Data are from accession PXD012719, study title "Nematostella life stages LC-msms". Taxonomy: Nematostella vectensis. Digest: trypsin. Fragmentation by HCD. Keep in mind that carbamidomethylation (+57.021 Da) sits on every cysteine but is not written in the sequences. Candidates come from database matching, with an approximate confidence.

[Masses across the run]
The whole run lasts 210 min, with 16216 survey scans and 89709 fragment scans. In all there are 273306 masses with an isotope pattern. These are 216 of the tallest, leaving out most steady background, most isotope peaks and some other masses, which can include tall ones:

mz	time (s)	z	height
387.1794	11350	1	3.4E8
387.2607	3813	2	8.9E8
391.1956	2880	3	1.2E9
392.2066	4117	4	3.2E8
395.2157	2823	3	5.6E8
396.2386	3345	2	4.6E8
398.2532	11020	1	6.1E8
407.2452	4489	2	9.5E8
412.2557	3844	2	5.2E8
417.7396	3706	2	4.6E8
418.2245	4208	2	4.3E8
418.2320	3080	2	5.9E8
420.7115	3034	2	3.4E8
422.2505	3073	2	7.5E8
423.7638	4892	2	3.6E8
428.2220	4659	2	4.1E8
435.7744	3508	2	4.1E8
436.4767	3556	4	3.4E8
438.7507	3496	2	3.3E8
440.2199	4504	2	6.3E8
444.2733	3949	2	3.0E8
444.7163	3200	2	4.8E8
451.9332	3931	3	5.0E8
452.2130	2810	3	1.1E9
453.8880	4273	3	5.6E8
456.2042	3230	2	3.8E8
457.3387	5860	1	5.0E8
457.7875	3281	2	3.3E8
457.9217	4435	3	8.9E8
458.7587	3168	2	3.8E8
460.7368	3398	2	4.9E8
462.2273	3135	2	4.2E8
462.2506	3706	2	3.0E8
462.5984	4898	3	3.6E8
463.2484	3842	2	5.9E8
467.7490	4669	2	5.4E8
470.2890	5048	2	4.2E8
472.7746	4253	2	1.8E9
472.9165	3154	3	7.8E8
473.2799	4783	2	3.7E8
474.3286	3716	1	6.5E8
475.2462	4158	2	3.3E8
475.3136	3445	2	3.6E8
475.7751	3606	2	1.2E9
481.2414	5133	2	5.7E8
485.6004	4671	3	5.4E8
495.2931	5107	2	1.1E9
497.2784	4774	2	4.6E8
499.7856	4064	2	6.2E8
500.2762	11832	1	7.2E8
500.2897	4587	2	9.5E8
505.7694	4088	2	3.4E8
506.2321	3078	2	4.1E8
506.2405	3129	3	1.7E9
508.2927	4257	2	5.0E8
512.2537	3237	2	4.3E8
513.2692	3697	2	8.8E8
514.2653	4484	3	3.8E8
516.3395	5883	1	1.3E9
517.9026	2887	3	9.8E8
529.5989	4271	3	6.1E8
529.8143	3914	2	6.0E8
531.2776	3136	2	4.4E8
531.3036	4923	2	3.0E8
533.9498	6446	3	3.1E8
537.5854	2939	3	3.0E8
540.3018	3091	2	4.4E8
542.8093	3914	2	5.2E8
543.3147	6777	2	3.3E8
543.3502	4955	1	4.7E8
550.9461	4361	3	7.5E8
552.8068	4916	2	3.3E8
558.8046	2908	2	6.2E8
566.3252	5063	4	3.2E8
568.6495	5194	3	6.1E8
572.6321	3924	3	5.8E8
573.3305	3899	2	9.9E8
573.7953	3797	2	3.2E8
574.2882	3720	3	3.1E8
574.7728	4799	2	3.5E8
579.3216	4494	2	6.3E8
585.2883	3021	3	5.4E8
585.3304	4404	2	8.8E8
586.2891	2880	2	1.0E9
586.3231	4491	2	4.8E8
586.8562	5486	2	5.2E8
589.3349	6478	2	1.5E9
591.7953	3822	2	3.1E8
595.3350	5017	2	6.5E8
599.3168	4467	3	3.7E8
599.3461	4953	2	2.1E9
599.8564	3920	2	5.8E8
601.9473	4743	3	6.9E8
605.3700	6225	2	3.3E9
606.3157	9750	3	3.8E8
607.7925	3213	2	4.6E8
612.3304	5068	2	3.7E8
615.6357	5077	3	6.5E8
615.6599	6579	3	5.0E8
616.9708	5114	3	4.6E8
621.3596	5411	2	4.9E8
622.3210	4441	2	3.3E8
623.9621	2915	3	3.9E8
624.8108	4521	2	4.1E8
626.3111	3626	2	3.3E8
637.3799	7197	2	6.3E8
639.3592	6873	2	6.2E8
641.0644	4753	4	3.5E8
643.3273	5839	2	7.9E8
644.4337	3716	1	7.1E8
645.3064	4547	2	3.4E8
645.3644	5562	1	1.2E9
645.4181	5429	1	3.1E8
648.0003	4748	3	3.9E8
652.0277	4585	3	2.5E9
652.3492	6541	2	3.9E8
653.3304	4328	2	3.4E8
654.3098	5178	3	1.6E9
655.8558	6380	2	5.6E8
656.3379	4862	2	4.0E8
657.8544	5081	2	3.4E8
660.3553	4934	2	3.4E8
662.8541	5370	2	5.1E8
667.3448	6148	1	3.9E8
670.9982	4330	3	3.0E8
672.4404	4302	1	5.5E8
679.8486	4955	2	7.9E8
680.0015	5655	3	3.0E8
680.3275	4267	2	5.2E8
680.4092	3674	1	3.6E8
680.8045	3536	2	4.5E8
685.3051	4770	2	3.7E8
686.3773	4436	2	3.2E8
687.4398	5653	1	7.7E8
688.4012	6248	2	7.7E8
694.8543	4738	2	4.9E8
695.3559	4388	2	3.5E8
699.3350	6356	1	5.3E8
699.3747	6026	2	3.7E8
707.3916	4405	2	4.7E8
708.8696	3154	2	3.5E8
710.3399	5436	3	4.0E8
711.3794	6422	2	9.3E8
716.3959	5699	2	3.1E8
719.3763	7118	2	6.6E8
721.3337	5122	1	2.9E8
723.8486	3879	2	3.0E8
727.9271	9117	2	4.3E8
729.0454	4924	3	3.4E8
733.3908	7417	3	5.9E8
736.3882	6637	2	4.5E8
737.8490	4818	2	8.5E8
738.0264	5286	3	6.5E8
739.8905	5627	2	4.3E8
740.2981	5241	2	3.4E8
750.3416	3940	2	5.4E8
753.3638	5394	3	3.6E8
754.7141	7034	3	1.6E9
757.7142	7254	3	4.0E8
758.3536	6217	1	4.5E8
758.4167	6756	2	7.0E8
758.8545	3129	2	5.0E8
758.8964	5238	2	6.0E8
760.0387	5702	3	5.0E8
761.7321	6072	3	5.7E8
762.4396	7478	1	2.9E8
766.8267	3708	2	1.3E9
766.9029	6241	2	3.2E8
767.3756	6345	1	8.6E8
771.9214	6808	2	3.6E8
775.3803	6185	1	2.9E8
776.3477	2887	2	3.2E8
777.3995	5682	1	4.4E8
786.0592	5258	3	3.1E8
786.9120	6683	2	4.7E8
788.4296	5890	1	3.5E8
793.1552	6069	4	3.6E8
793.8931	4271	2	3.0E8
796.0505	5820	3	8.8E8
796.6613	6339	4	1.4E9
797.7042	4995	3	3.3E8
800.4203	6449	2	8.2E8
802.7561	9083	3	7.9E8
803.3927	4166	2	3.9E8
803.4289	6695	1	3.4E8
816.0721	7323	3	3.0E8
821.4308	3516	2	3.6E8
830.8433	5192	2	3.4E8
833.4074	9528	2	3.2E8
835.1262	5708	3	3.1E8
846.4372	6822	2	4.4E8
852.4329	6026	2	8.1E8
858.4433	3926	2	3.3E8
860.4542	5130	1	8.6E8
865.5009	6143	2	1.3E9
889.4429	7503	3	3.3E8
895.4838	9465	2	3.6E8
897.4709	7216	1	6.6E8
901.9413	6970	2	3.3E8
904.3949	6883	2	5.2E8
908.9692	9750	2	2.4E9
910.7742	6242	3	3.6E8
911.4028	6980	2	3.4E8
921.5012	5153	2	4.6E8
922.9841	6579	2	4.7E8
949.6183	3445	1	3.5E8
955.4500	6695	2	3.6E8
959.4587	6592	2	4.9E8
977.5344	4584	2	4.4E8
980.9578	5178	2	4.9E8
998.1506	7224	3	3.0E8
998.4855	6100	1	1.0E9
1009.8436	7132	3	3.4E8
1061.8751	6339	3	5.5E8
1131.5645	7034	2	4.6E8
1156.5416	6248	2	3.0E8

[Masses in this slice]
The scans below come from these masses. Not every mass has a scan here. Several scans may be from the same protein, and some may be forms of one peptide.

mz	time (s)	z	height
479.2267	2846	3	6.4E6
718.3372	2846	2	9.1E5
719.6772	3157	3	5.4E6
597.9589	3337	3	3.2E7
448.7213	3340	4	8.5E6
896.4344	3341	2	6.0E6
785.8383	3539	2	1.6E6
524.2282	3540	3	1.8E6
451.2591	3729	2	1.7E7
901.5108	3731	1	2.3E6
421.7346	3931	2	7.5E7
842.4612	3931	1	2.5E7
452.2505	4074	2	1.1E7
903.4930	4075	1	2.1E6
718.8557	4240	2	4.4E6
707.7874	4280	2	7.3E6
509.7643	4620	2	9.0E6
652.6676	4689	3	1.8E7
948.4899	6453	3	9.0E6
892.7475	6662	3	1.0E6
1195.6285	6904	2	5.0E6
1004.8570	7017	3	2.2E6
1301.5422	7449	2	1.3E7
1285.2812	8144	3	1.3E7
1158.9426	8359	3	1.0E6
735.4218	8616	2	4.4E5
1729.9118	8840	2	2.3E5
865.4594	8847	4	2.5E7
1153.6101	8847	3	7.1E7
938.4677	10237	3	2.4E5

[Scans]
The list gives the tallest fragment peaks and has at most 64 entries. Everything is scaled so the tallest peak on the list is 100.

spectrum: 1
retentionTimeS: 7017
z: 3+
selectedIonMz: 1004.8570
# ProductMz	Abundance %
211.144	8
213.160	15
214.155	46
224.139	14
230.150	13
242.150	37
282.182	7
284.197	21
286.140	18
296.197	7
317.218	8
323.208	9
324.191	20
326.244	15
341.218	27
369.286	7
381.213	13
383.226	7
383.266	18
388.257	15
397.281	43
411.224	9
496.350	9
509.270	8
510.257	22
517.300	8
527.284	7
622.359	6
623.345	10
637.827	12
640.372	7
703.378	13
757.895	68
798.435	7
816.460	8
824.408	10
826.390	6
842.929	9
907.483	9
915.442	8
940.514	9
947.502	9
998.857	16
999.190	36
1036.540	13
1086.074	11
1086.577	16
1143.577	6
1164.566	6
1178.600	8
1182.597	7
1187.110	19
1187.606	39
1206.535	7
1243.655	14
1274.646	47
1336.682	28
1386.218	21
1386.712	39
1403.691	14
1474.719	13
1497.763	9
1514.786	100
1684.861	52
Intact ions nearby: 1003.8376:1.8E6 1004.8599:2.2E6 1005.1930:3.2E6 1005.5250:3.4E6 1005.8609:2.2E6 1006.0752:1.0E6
Peak labels: internal PI = 211.144 | internal LV = 213.160 | a2 = 214.155 | b2-H2O = 224.139 | internal TK = 230.150 | b2 = 242.150 | internal PIA = 282.182 | internal VGE = 286.140 | y3 = 317.218 | b3-H2O = 323.208 | b3-NH3 = 324.191 | b3 = 341.218 | b4-NH3 = 381.213 | y4 = 388.257 | internal PIAE = 411.224 | b5-H2O = 509.270 | b5-NH3 = 510.257 | y5 = 517.300 | b5 = 527.284 | b6-H2O = 622.359 | b6-NH3 = 623.345 | y11++ = 637.827 | b6 = 640.372 | y6 = 703.378 | y7 = 816.460 | b8-H2O = 824.408 | y15++ = 842.929 | y8 = 947.502 | prec-H2O+++ = 998.857 | prec-NH3+++ = 999.190 | y19++ = 1036.540 | y20++ = 1086.074 | y20++ M+1 = 1086.577 | y21++ = 1143.577 | y22-NH3++ = 1178.600 | b12-H2O = 1182.597 | y22++ = 1187.110 | y22++ M+1 = 1187.606 | y23++ = 1243.655 | y11 = 1274.646 | y25++ = 1336.682 | y26++ = 1386.218 | y26++ M+1 = 1386.712 | y12 = 1403.691 | y13 = 1474.719 | y15 = 1684.861
Call: QLVGEISDVGTTKPIAEPTEMLWEAGIK
Assignment confidence: confident, 99%

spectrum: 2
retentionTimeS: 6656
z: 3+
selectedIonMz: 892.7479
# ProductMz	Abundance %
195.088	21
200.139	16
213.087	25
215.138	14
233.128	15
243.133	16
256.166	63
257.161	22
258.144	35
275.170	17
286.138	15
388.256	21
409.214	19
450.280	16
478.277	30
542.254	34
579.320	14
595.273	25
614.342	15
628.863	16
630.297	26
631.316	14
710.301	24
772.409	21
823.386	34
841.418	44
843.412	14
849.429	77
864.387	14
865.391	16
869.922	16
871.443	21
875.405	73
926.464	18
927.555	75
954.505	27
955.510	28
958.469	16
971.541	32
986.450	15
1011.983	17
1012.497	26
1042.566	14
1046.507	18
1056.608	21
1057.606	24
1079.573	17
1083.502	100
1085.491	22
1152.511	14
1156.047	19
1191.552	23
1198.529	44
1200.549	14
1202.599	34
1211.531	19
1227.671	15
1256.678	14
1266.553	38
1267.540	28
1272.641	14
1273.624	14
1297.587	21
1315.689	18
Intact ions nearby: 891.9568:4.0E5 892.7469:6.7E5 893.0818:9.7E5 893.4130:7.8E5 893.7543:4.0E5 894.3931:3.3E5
Peak labels: b2 = 256.166 | internal VAD = 286.138 | y9++ = 542.254 | y5 = 595.273 | y6 = 710.301 | y7 = 823.386 | y8 = 986.450 | y9 = 1083.502 | y10 = 1198.529 | b13 = 1266.553 | y11 = 1297.587
Call: [+43.0058]-LVADGSPHCGTAGIVDPYLDSEMTK
Assignment confidence: doubtful, 35%

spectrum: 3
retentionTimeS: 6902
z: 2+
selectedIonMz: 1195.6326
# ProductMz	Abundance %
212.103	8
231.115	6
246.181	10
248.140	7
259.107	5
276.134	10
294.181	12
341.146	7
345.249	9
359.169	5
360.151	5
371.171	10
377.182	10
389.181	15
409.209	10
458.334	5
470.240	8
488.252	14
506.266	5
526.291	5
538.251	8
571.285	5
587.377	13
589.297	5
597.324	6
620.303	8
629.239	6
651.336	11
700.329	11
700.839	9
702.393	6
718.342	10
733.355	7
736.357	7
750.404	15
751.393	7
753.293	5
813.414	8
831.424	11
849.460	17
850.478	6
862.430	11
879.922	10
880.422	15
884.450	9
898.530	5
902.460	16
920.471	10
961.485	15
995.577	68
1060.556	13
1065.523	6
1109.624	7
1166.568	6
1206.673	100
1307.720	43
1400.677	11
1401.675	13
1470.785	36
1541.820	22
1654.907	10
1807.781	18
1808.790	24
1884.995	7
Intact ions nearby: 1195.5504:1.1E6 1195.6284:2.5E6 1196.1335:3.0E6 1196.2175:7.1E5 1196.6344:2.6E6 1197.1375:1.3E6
Peak labels: internal PN = 212.103 | y2 = 246.181 | internal PPV = 294.181 | y3 = 345.249 | b4-H2O = 389.181 | internal PPVD = 409.209 | y4 = 458.334 | b5-H2O = 488.252 | b5 = 506.266 | internal PPVDE = 538.251 | y5 = 587.377 | b6-H2O = 589.297 | internal PNPPVD = 620.303 | internal PPVDEI = 651.336 | b7-H2O = 718.342 | b7 = 736.357 | b8-H2O = 831.424 | y8 = 898.530 | b9-H2O = 902.460 | b9 = 920.471 | y9 = 995.577 | b10-H2O = 1065.523 | y10 = 1109.624 | b11-H2O = 1166.568 | y11 = 1206.673 | y12 = 1307.720 | y13 = 1470.785 | y14 = 1541.820 | y15 = 1654.907 | y17 = 1884.995
Call: GFTTVTELAYTPNPPVDEIVVK
Assignment confidence: confident, 99%

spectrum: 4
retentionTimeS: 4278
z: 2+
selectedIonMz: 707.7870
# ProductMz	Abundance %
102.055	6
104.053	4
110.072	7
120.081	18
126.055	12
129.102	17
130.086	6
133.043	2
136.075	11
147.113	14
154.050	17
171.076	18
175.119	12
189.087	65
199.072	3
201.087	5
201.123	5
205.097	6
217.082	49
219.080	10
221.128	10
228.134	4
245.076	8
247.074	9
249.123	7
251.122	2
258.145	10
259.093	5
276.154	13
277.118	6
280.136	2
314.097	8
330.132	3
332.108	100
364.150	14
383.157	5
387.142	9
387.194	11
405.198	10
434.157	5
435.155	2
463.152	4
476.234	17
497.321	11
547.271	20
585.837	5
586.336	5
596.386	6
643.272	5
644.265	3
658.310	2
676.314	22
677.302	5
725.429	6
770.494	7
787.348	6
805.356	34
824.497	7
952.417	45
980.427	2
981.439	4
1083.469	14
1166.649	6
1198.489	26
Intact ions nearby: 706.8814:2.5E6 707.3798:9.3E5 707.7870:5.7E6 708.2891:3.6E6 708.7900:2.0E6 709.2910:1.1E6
Peak labels: imm(E) = 102.055 | imm(M) = 104.053 | imm(F) = 120.081 | y1-H2O = 129.102 | y1-NH3 = 130.086 | y1 = 147.113 | a2 = 189.087 | b2-H2O = 199.072 | internal EA = 201.087 | b2 = 217.082 | internal DM-CO = 219.080 | internal ED = 245.076 | internal DM = 247.074 | internal FE-CO = 249.123 | y2-H2O = 258.145 | internal EE = 259.093 | y2 = 276.154 | internal FE = 277.118 | b3-H2O = 314.097 | internal EEA = 330.132 | b3 = 332.108 | y3 = 405.198 | a4 = 435.155 | b4 = 463.152 | y4 = 476.234 | y5 = 547.271 | y6-H2O = 658.310 | y6 = 676.314 | y7-H2O = 787.348 | y7 = 805.356 | y8 = 952.417 | y9 = 1083.469 | y10 = 1198.489
Call: SEDMFEEAAEEK
Assignment confidence: confident, 99%

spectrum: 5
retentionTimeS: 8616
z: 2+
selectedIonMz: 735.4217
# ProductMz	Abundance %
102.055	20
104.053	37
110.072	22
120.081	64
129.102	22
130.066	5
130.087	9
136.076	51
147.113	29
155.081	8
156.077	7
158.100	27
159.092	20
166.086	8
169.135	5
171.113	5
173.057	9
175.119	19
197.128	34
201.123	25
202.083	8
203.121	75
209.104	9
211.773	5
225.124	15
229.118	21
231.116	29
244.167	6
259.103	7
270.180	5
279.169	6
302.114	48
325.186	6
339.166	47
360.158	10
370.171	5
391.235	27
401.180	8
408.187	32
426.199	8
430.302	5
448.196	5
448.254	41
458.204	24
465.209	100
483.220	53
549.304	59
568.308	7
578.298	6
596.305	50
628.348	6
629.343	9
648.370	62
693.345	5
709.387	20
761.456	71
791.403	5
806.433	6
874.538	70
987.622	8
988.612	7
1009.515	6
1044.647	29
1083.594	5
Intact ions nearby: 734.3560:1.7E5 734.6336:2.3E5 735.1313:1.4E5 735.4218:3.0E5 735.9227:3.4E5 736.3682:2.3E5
Peak labels: imm(F) = 120.081 | y1-H2O = 129.102 | y1-NH3 = 130.087 | y1 = 147.113 | internal GP = 155.081 | internal GL = 171.113 | a2 = 197.128 | internal VT = 201.123 | internal NS = 202.083 | b2 = 225.124 | internal NSG = 259.103 | b3 = 339.166 | y3 = 391.235 | b4-H2O = 408.187 | b4 = 426.199 | y4 = 448.254 | b5-H2O = 465.209 | b5 = 483.220 | y5 = 549.304 | a6 = 568.308 | b6-H2O = 578.298 | b6 = 596.305 | y6 = 648.370 | b7 = 709.387 | y7 = 761.456 | y8 = 874.538 | y9 = 987.622 | y10 = 1044.647
Call: [-17.0265]-QLNSGLLLVTGPFK
Assignment confidence: confident, 99%

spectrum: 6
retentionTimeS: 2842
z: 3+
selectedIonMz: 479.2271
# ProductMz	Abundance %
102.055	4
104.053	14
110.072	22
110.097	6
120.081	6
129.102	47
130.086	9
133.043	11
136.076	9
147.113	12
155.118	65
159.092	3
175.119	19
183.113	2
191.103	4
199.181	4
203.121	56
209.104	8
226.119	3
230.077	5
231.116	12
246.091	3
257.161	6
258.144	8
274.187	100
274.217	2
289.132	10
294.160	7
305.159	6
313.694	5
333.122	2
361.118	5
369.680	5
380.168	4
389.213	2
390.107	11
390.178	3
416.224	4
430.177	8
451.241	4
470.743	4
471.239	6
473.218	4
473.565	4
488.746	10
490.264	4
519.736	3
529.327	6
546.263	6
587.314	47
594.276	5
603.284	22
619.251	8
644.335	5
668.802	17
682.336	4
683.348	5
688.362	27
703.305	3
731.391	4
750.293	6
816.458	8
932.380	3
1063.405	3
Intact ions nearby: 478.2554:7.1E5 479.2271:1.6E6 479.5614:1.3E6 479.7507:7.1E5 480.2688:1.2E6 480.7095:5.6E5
Peak labels: imm(M) = 104.053 | imm(C(cam)) = 133.043 | y1 = 175.119 | a2 = 203.121 | internal ND = 230.077 | b2 = 231.116 | internal MN = 246.091 | y2-NH3 = 257.161 | y2 = 274.187 | internal CK = 289.132 | y5++ = 294.160 | internal MND = 361.118 | y3 = 389.213 | internal NDC = 390.107 | internal CKT = 390.178 | prec-H2O+++ = 473.218 | y8++ = 488.746 | y4 = 490.264 | y9++ = 546.263 | y5 = 587.314 | y10-H2O++ = 594.276 | y10++ = 603.284 | y11++ = 668.802 | y6 = 688.362 | y7 = 816.458
Call: VMNDCKTPTDVR
Assignment confidence: confident, 99%

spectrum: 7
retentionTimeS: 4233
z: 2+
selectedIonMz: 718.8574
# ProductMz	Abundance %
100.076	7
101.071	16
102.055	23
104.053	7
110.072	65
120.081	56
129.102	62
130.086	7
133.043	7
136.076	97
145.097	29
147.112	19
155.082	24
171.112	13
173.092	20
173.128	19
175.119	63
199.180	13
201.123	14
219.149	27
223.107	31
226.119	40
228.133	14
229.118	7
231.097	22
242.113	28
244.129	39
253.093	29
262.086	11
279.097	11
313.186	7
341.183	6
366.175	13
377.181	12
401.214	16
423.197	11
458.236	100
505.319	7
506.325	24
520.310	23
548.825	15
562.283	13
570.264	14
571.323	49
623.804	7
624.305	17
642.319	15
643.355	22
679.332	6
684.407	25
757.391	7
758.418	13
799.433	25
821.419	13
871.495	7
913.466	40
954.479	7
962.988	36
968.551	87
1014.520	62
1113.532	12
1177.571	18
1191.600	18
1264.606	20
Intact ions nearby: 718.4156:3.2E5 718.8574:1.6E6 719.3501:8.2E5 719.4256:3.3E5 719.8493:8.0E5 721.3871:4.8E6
Peak labels: imm(E) = 102.055 | imm(Y) = 136.076 | a2 = 145.097 | b2-H2O = 155.082 | internal LG = 171.112 | b2 = 173.092 | y1 = 175.119 | internal DI-CO = 201.123 | internal DI = 229.118 | b3-H2O = 242.113 | y3 = 401.214 | y4 = 458.236 | y5 = 571.323 | y11-H2O++ = 623.804 | y11-NH3++ = 624.305 | y6 = 684.407 | y7 = 799.433 | y8 = 913.466 | y9 = 1014.520 | y10 = 1177.571 | y11 = 1264.606
Call: ATSYTNDILGPER
Assignment confidence: confident, 99%

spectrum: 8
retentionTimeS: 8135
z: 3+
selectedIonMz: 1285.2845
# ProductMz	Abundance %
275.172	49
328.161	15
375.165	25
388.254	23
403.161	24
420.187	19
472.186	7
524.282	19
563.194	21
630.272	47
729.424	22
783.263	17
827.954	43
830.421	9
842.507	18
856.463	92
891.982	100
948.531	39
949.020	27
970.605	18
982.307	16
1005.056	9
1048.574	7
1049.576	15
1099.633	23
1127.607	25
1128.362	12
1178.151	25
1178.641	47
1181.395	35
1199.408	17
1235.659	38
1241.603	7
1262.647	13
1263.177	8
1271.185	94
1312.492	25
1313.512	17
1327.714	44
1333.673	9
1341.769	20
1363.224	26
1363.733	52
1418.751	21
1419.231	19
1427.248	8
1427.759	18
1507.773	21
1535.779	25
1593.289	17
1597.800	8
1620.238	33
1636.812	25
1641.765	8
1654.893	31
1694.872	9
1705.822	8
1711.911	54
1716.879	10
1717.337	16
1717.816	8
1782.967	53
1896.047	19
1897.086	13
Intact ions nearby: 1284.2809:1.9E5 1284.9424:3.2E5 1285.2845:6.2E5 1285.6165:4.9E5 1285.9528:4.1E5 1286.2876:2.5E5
Peak labels: none
Call: none found

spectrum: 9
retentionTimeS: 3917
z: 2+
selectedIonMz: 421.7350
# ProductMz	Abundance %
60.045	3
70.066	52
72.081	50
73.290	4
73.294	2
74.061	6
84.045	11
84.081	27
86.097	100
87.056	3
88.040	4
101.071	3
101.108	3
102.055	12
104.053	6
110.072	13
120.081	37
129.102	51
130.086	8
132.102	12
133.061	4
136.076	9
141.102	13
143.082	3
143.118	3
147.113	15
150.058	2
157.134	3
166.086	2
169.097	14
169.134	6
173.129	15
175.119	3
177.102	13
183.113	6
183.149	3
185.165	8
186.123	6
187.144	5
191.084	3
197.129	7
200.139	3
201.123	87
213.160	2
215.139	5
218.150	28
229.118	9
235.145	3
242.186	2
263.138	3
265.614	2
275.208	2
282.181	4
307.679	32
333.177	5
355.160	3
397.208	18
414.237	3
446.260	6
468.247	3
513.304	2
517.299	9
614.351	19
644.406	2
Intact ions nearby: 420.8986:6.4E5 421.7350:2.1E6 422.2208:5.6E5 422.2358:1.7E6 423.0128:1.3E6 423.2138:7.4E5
Peak labels: imm(P) = 70.066 | imm(K-NH3) = 84.081 | imm(L/I) = 86.097 | a1 = 88.040 | imm(K) = 101.108 | y1-H2O = 129.102 | y1-NH3 = 130.086 | internal PA-CO = 141.102 | y1 = 147.113 | internal PA = 169.097 | y2-H2O = 200.139 | a2 = 201.123 | y2 = 218.150 | b2 = 229.118 | internal LPA = 282.181 | y6++ = 307.679 | y3 = 333.177 | b4 = 397.208 | y4 = 446.260 | internal PALDA = 468.247 | y5 = 517.299 | y6 = 614.351
Call: DLPALDAK
Assignment confidence: confident, 99%

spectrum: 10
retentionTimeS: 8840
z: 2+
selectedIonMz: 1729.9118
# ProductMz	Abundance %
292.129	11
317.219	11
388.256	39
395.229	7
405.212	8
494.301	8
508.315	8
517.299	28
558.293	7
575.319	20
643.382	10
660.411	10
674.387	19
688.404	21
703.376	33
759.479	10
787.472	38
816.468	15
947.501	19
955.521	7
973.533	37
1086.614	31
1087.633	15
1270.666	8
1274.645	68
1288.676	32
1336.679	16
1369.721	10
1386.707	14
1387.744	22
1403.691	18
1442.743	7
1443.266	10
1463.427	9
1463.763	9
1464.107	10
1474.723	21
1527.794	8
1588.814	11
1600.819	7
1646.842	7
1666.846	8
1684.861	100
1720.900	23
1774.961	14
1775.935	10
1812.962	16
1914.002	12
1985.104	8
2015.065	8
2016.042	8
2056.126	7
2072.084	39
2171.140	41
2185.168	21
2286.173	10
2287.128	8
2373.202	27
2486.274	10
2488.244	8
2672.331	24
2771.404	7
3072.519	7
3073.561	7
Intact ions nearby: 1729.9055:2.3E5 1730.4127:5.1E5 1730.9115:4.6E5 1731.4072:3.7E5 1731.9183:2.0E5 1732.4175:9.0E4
Against scan 1, the neutral mass is about 446.26 Da heavier. The peaks in common include that scan's y6, y7, y8, y11, y12, y13, y15 and y25++. Shifted by that mass: that scan's b2 to 688.404 (b6 here), b3 to 787.472 (b7 here), b5 to 973.533 (b9 here), b6 to 1086.614 (b10 here).
Peak labels: internal YQ = 292.129 | y3 = 317.219 | y4 = 388.256 | internal LYQ = 405.212 | y5 = 517.299 | b5-NH3 = 558.293 | b5 = 575.319 | a6 = 660.411 | b6 = 688.404 | y6 = 703.376 | a7 = 759.479 | b7 = 787.472 | y7 = 816.468 | y8 = 947.501 | b9-H2O = 955.521 | b9 = 973.533 | b10 = 1086.614 | b12-H2O = 1270.666 | y11 = 1274.645 | b12 = 1288.676 | y25++ = 1336.679 | b13-H2O = 1369.721 | b13 = 1387.744 | y12 = 1403.691 | y27++ = 1442.743 | y13 = 1474.723 | b15-H2O = 1527.794 | b16 = 1646.842 | y15-H2O = 1666.846 | y15 = 1684.861 | prec-H2O++ = 1720.900 | b17 = 1774.961 | y16 = 1812.962 | y17 = 1914.002 | b19 = 1985.104 | y18 = 2015.065 | b20 = 2056.126 | y19 = 2072.084 | y20 = 2171.140 | b21 = 2185.168 | y21 = 2286.173 | y22 = 2373.202 | y23 = 2486.274 | y25 = 2672.331 | y26 = 2771.404
Call: LGLYQLVGEISDVGTTKPIAEPTEMLWEAGIK
Assignment confidence: confident, 99%

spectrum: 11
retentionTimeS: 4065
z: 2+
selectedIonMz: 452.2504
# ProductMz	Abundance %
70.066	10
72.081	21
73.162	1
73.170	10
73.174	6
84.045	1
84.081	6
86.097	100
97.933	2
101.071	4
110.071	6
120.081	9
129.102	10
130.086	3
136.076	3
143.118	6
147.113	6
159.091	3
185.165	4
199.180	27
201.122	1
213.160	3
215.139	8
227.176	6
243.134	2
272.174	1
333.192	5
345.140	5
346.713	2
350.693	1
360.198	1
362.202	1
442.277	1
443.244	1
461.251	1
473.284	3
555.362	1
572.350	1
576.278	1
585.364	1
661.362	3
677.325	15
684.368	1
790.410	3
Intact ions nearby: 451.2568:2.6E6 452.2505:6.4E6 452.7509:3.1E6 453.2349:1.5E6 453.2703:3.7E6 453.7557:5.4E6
Peak labels: imm(Q-NH3) = 84.045 | imm(K-NH3) = 84.081 | imm(L/I) = 86.097 | imm(Q) = 101.071 | y1-H2O = 129.102 | y1-NH3 = 130.086 | y1 = 147.113 | imm(W) = 159.091 | a2 = 199.180 | internal LT = 215.139 | b2 = 227.176 | y2 = 333.192 | internal TDQ = 345.140 | y3 = 461.251 | y4 = 576.278 | y5 = 677.325 | y6 = 790.410
Call: LLTDQWK
Assignment confidence: confident, 99%

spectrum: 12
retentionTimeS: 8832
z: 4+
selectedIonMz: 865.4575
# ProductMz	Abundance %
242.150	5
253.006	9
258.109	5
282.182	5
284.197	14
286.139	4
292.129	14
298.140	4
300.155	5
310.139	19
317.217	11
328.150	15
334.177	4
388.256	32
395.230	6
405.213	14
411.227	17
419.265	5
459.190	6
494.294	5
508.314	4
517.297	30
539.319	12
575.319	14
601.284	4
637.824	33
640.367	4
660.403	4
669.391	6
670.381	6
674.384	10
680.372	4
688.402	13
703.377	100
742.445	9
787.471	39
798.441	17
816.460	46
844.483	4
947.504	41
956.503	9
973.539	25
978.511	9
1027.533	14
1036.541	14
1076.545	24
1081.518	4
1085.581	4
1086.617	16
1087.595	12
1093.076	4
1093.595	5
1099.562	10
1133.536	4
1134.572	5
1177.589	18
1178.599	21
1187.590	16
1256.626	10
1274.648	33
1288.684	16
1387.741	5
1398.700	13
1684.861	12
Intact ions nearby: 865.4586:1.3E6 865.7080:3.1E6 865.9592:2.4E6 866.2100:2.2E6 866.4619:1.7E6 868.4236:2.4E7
Same neutral mass as scan 10, in a different charge state and at about the same time. Recurring here: scan 10's y3, y4, y5, y6, y7, y8, y11 and y15.
Peak labels: internal QL = 242.150 | internal EAG = 258.109 | internal PIA = 282.182 | b3 = 284.197 | internal VGE = 286.139 | internal YQ = 292.129 | internal AEP = 298.140 | internal GEI = 300.155 | internal EPT-H2O = 310.139 | y3 = 317.217 | internal EPT = 328.150 | internal GLY = 334.177 | y4 = 388.256 | internal LYQ = 405.213 | internal PTEM = 459.190 | y5 = 517.297 | b5 = 575.319 | y11++ = 637.824 | a6 = 660.403 | b6 = 688.402 | y6 = 703.377 | b7 = 787.471 | y7-H2O = 798.441 | y7 = 816.460 | b8 = 844.483 | y8 = 947.504 | b9-NH3 = 956.503 | b9 = 973.539 | y19-H2O++ = 1027.533 | y19++ = 1036.541 | y9 = 1076.545 | b10 = 1086.617 | y21-H2O++ = 1134.572 | y10 = 1177.589 | y22-NH3++ = 1178.599 | y11-H2O = 1256.626 | y11 = 1274.648 | b12 = 1288.684 | b13 = 1387.741 | y15 = 1684.861
Call: LGLYQLVGEISDVGTTKPIAEPTEMLWEAGIK
Assignment confidence: confident, 99%

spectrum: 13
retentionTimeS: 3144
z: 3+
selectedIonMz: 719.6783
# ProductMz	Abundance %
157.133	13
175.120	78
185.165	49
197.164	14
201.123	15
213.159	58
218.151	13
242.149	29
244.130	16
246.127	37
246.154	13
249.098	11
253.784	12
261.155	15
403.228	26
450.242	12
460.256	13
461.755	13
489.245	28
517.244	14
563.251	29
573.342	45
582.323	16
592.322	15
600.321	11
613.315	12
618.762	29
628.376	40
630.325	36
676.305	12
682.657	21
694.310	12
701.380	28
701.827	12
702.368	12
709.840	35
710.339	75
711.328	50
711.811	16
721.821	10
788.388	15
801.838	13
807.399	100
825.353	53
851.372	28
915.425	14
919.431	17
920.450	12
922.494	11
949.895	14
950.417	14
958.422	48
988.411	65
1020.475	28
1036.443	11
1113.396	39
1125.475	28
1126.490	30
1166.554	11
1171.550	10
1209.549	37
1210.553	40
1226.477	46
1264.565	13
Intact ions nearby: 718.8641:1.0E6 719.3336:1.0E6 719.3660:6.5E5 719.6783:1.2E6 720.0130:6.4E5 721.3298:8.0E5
Peak labels: y1 = 175.120 | y4 = 489.245 | y13++ = 721.821 | y7 = 788.388 | y14++ = 801.838 | y15++ = 851.372 | y8 = 919.431 | y17++ = 958.422 | y9 = 1020.475
Call: IKDVVCGNNHTMALDEQGR
Assignment confidence: confident, 99%
Apparently also in the isolation window: KVCEIPFNSTNK, charge 2, m/z 718.86; its peaks: y2 = 261.155 | b4 = 517.244 | b5 = 630.325 | y7 = 807.399 | y10 = 1209.549

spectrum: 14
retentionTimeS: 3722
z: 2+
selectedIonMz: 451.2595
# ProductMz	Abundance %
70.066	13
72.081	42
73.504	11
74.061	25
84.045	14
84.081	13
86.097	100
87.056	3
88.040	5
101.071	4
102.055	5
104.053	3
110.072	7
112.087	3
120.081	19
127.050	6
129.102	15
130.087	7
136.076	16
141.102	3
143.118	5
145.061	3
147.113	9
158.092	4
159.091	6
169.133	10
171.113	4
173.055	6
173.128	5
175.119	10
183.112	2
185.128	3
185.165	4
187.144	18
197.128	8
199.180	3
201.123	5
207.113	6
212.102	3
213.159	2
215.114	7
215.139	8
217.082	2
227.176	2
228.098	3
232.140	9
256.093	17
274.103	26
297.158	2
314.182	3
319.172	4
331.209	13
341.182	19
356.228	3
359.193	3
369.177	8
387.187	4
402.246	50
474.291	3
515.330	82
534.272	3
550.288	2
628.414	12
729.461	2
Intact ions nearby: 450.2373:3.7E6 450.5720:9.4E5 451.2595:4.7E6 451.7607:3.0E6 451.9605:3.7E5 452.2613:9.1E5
Peak labels: imm(V) = 72.081 | imm(T) = 74.061 | imm(L/I) = 86.097 | imm(D) = 88.040 | imm(R-NH3) = 112.087 | internal AV-CO = 143.118 | a2 = 145.061 | y1-NH3 = 158.092 | internal AV = 171.113 | b2 = 173.055 | y1 = 175.119 | internal LA = 185.128 | internal TI-CO = 187.144 | internal TI-H2O = 197.128 | internal IL-CO = 199.180 | y2-NH3 = 215.114 | internal TI = 215.139 | internal DT = 217.082 | internal IL = 227.176 | y2 = 232.140 | b3-H2O = 256.093 | b3 = 274.103 | y3-NH3 = 314.182 | y3 = 331.209 | y7-H2O++ = 356.228 | a4 = 359.193 | b4-H2O = 369.177 | b4 = 387.187 | y4 = 402.246 | y5 = 515.330 | y6 = 628.414 | y7 = 729.461
Call: GDTILAVGR
Assignment confidence: confident, 99%

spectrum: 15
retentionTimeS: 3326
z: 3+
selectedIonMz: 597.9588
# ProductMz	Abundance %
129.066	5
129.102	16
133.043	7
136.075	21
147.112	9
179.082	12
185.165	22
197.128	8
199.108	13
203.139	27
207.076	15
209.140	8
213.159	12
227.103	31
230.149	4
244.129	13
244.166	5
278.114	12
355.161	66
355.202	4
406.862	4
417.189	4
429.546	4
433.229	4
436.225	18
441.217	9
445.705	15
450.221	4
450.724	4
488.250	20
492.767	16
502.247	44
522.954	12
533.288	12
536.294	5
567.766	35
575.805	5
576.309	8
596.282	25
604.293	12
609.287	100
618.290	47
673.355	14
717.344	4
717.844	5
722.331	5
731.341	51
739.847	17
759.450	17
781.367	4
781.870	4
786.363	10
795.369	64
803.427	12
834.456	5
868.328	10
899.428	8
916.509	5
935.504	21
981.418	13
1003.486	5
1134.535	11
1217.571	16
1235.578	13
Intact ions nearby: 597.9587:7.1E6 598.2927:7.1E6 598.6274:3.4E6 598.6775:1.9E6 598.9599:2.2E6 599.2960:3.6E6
Peak labels: imm(C(cam)) = 133.043 | internal TP = 199.108 | y2 = 203.139 | internal PE = 227.103 | internal PEQ = 355.161 | b6++ = 417.189 | b7++ = 445.705 | b8++ = 502.247 | b4 = 536.294 | b9++ = 567.766 | b10-H2O++ = 609.287 | b10++ = 618.290 | b5 = 673.355 | b12-H2O++ = 722.331 | b12++ = 731.341 | b13-H2O++ = 786.363 | b13++ = 795.369 | b8 = 1003.486 | b9 = 1134.535 | b10-H2O = 1217.571 | b10 = 1235.578
Call: HRIEHCGLMTPEQIA
Assignment confidence: confident, 99%

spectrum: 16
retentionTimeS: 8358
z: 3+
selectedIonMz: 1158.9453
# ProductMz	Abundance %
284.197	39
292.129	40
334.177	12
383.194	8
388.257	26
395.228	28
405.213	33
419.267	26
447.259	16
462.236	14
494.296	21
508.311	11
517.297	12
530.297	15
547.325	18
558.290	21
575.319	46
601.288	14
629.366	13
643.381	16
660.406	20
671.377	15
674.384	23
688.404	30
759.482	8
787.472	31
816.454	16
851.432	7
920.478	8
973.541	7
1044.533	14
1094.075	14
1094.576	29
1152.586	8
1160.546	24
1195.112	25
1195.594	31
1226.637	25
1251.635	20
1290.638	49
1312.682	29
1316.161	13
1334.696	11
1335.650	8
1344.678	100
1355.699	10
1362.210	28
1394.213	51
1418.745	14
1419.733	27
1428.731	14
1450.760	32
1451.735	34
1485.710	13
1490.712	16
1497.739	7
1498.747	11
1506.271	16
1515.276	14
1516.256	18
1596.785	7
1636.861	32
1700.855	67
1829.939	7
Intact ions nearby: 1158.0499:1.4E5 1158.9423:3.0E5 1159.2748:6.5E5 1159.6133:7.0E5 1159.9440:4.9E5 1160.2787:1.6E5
Against scan 10, this peptide measures about 16.01 Da heavier. Recurring here: scan 10's b5, b6, b7, b9, y4, y5 and y7. Shifted by that mass, divided by the ion's charge: that scan's y11 to 1290.638, y13 to 1490.712, y15 to 1700.855, y25++ to 1344.678, y27++ to 1450.760.
Peak labels: b3 = 284.197 | internal YQ = 292.129 | internal GLY = 334.177 | y4 = 388.257 | internal LYQ = 405.213 | a4 = 419.267 | b4 = 447.259 | internal GLYQ = 462.236 | y5 = 517.297 | a5 = 547.325 | b5-NH3 = 558.290 | b5 = 575.319 | a6 = 660.406 | b6-NH3 = 671.377 | b6 = 688.404 | b7 = 787.472 | y7 = 816.454 | b9 = 973.541 | y19++ = 1044.533 | y20++ = 1094.075 | y20++ M+1 = 1094.576 | y22++ = 1195.112 | y11-CH4SO = 1226.637 | y23++ = 1251.635 | y11 = 1290.638 | y25-CH4SO++ = 1312.682 | y24++ = 1316.161 | y25-H2O++ = 1335.650 | y25++ = 1344.678 | y26-CH4SO++ = 1362.210 | y26++ = 1394.213 | y27-CH4SO++ = 1418.745 | y27++ = 1450.760 | y13 = 1490.712 | y28-NH3++ = 1506.271 | y15-CH4SO = 1636.861 | y15 = 1700.855
Call: LGLYQLVGEISDVGTTKPIAEPTEM[+15.9949]LWEAGIK
Assignment confidence: confident, 98%

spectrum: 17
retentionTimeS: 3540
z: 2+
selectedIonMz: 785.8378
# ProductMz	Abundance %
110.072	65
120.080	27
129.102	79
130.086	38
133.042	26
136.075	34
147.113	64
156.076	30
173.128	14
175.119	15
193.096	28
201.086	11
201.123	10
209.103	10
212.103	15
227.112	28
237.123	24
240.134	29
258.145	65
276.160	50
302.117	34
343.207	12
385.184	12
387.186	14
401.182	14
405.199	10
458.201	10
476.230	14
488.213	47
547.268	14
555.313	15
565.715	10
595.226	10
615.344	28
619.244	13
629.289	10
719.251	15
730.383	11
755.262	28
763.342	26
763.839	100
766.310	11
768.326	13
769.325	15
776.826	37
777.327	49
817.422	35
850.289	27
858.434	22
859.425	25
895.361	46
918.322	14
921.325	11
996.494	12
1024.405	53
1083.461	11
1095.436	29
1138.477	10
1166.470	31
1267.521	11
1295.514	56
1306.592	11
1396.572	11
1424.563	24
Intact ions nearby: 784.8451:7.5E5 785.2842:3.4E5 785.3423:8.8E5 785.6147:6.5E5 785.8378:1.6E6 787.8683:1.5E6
Against scan 4, the neutral mass is about 156.10 Da heavier. The peaks in common include scan 4's y1, y2, y3, y4, y5 and y9. Shifted by that mass: scan 4's b3 to 488.213 (b4 here), b4 to 619.244 (b5 here).
Peak labels: imm(F) = 120.080 | y1-H2O = 129.102 | y1-NH3 = 130.086 | y1 = 147.113 | internal EA = 201.086 | b2-NH3 = 227.112 | y2-H2O = 258.145 | y2 = 276.160 | y3-H2O = 387.186 | y3 = 405.199 | y4 = 476.230 | b4 = 488.213 | y5 = 547.268 | b5 = 619.244 | b6 = 766.310 | prec-H2O++ = 776.826 | prec-NH3++ = 777.327 | b7 = 895.361 | b8 = 1024.405 | y9 = 1083.461 | b9 = 1095.436 | a10 = 1138.477 | b10 = 1166.470 | a11 = 1267.521 | b11 = 1295.514 | y12-H2O = 1396.572 | b12 = 1424.563
Call: RSEDMFEEAAEEK
Assignment confidence: confident, 99%

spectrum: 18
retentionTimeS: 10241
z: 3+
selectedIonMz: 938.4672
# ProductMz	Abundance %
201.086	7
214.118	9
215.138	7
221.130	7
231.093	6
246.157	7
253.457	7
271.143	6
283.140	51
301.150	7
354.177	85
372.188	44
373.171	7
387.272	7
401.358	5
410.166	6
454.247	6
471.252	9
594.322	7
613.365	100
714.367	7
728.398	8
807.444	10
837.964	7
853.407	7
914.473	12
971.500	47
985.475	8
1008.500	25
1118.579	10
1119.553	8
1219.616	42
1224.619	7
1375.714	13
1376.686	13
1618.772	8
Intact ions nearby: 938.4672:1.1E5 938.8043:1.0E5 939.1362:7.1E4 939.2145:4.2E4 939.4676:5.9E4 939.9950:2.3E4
Peak labels: b2 = 214.118 | b3-H2O = 283.140 | b3 = 301.150 | b4-H2O = 354.177 | b4 = 372.188 | internal SAVD = 373.171 | y3 = 387.272 | internal PLGW = 454.247 | b5 = 471.252 | y5 = 613.365 | y6 = 728.398 | y7 = 914.473 | y8 = 971.500 | b10 = 985.475 | y9 = 1118.579 | y10 = 1219.616 | y12 = 1375.714 | y14 = 1618.772
Call: [+43.0058]-GISAVDPSQSPLGWGVTFGWDPELVR
Assignment confidence: fairly confident, 90%

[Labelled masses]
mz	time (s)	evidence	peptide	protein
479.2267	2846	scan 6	VMNDCKTPTDVR	Amidohydrolase 3 domain-containing protein (A7RVE0)
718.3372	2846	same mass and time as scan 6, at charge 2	VMNDCKTPTDVR	Amidohydrolase 3 domain-containing protein (A7RVE0)
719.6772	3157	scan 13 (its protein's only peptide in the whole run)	IKDVVCGNNHTMALDEQGR	RCC1-like domain-containing protein (A7RL61) (rests on one peptide)
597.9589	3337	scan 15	HRIEHCGLMTPEQIA	Amidohydrolase 3 domain-containing protein (A7RVE0)
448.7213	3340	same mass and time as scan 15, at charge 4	HRIEHCGLMTPEQIA	Amidohydrolase 3 domain-containing protein (A7RVE0)
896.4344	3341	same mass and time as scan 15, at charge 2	HRIEHCGLMTPEQIA	Amidohydrolase 3 domain-containing protein (A7RVE0)
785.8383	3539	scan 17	RSEDMFEEAAEEK	Large ribosomal subunit protein eL6 (A7S4S4)
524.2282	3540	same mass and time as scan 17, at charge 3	RSEDMFEEAAEEK	Large ribosomal subunit protein eL6 (A7S4S4)
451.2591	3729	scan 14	GDTILAVGR	Amidohydrolase 3 domain-containing protein (A7RVE0)
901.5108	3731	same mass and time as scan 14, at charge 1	GDTILAVGR	Amidohydrolase 3 domain-containing protein (A7RVE0)
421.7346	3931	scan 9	DLPALDAK	Amidohydrolase 3 domain-containing protein (A7RVE0)
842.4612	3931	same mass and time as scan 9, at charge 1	DLPALDAK	Amidohydrolase 3 domain-containing protein (A7RVE0)
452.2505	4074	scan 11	LLTDQWK	Amidohydrolase 3 domain-containing protein (A7RVE0)
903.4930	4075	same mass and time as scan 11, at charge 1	LLTDQWK	Amidohydrolase 3 domain-containing protein (A7RVE0)
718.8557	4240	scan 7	ATSYTNDILGPER	Amidohydrolase 3 domain-containing protein (A7RVE0)
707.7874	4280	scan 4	SEDMFEEAAEEK	Large ribosomal subunit protein eL6 (A7S4S4)
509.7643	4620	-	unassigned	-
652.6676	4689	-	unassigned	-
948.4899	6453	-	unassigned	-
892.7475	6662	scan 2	[+43.0058]-LVADGSPHCGTAGIVDPYLDSEMTK (only a guess)	Amidohydrolase 3 domain-containing protein (A7RVE0), if the peptide is right
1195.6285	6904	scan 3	GFTTVTELAYTPNPPVDEIVVK	Amidohydrolase 3 domain-containing protein (A7RVE0)
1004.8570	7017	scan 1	QLVGEISDVGTTKPIAEPTEMLWEAGIK	Amidohydrolase 3 domain-containing protein (A7RVE0)
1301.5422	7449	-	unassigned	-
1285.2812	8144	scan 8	unassigned	-
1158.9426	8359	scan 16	LGLYQLVGEISDVGTTKPIAEPTEM[+15.9949]LWEAGIK	Amidohydrolase 3 domain-containing protein (A7RVE0)
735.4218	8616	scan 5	[-17.0265]-QLNSGLLLVTGPFK	Large ribosomal subunit protein eL6 (A7S4S4)
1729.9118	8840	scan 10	LGLYQLVGEISDVGTTKPIAEPTEMLWEAGIK	Amidohydrolase 3 domain-containing protein (A7RVE0)
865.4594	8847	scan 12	LGLYQLVGEISDVGTTKPIAEPTEMLWEAGIK	Amidohydrolase 3 domain-containing protein (A7RVE0)
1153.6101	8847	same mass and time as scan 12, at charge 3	LGLYQLVGEISDVGTTKPIAEPTEMLWEAGIK	Amidohydrolase 3 domain-containing protein (A7RVE0)
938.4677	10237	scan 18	[+43.0058]-GISAVDPSQSPLGWGVTFGWDPELVR	Amidohydrolase 3 domain-containing protein (A7RVE0)

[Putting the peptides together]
- Scans 1, 3, 6, 7, 9, 10, 11, 12, 14, 15, 16 and 18: 10 peptides of Amidohydrolase 3 domain-containing protein (NEMVEDRAFT_v1g240952, A7RVE0). These scans cover residues 33-41, 104-137, 219-225, 231-252, 263-294, 373-399 and 419-431 of its 572 residues. Scan 2 may belong here too.
- Scans 4, 5 and 17: 3 peptides of Large ribosomal subunit protein eL6 (NEMVEDRAFT_v1g236919, A7S4S4). These scans cover residues 123-136 and 184-196 of its 244 residues.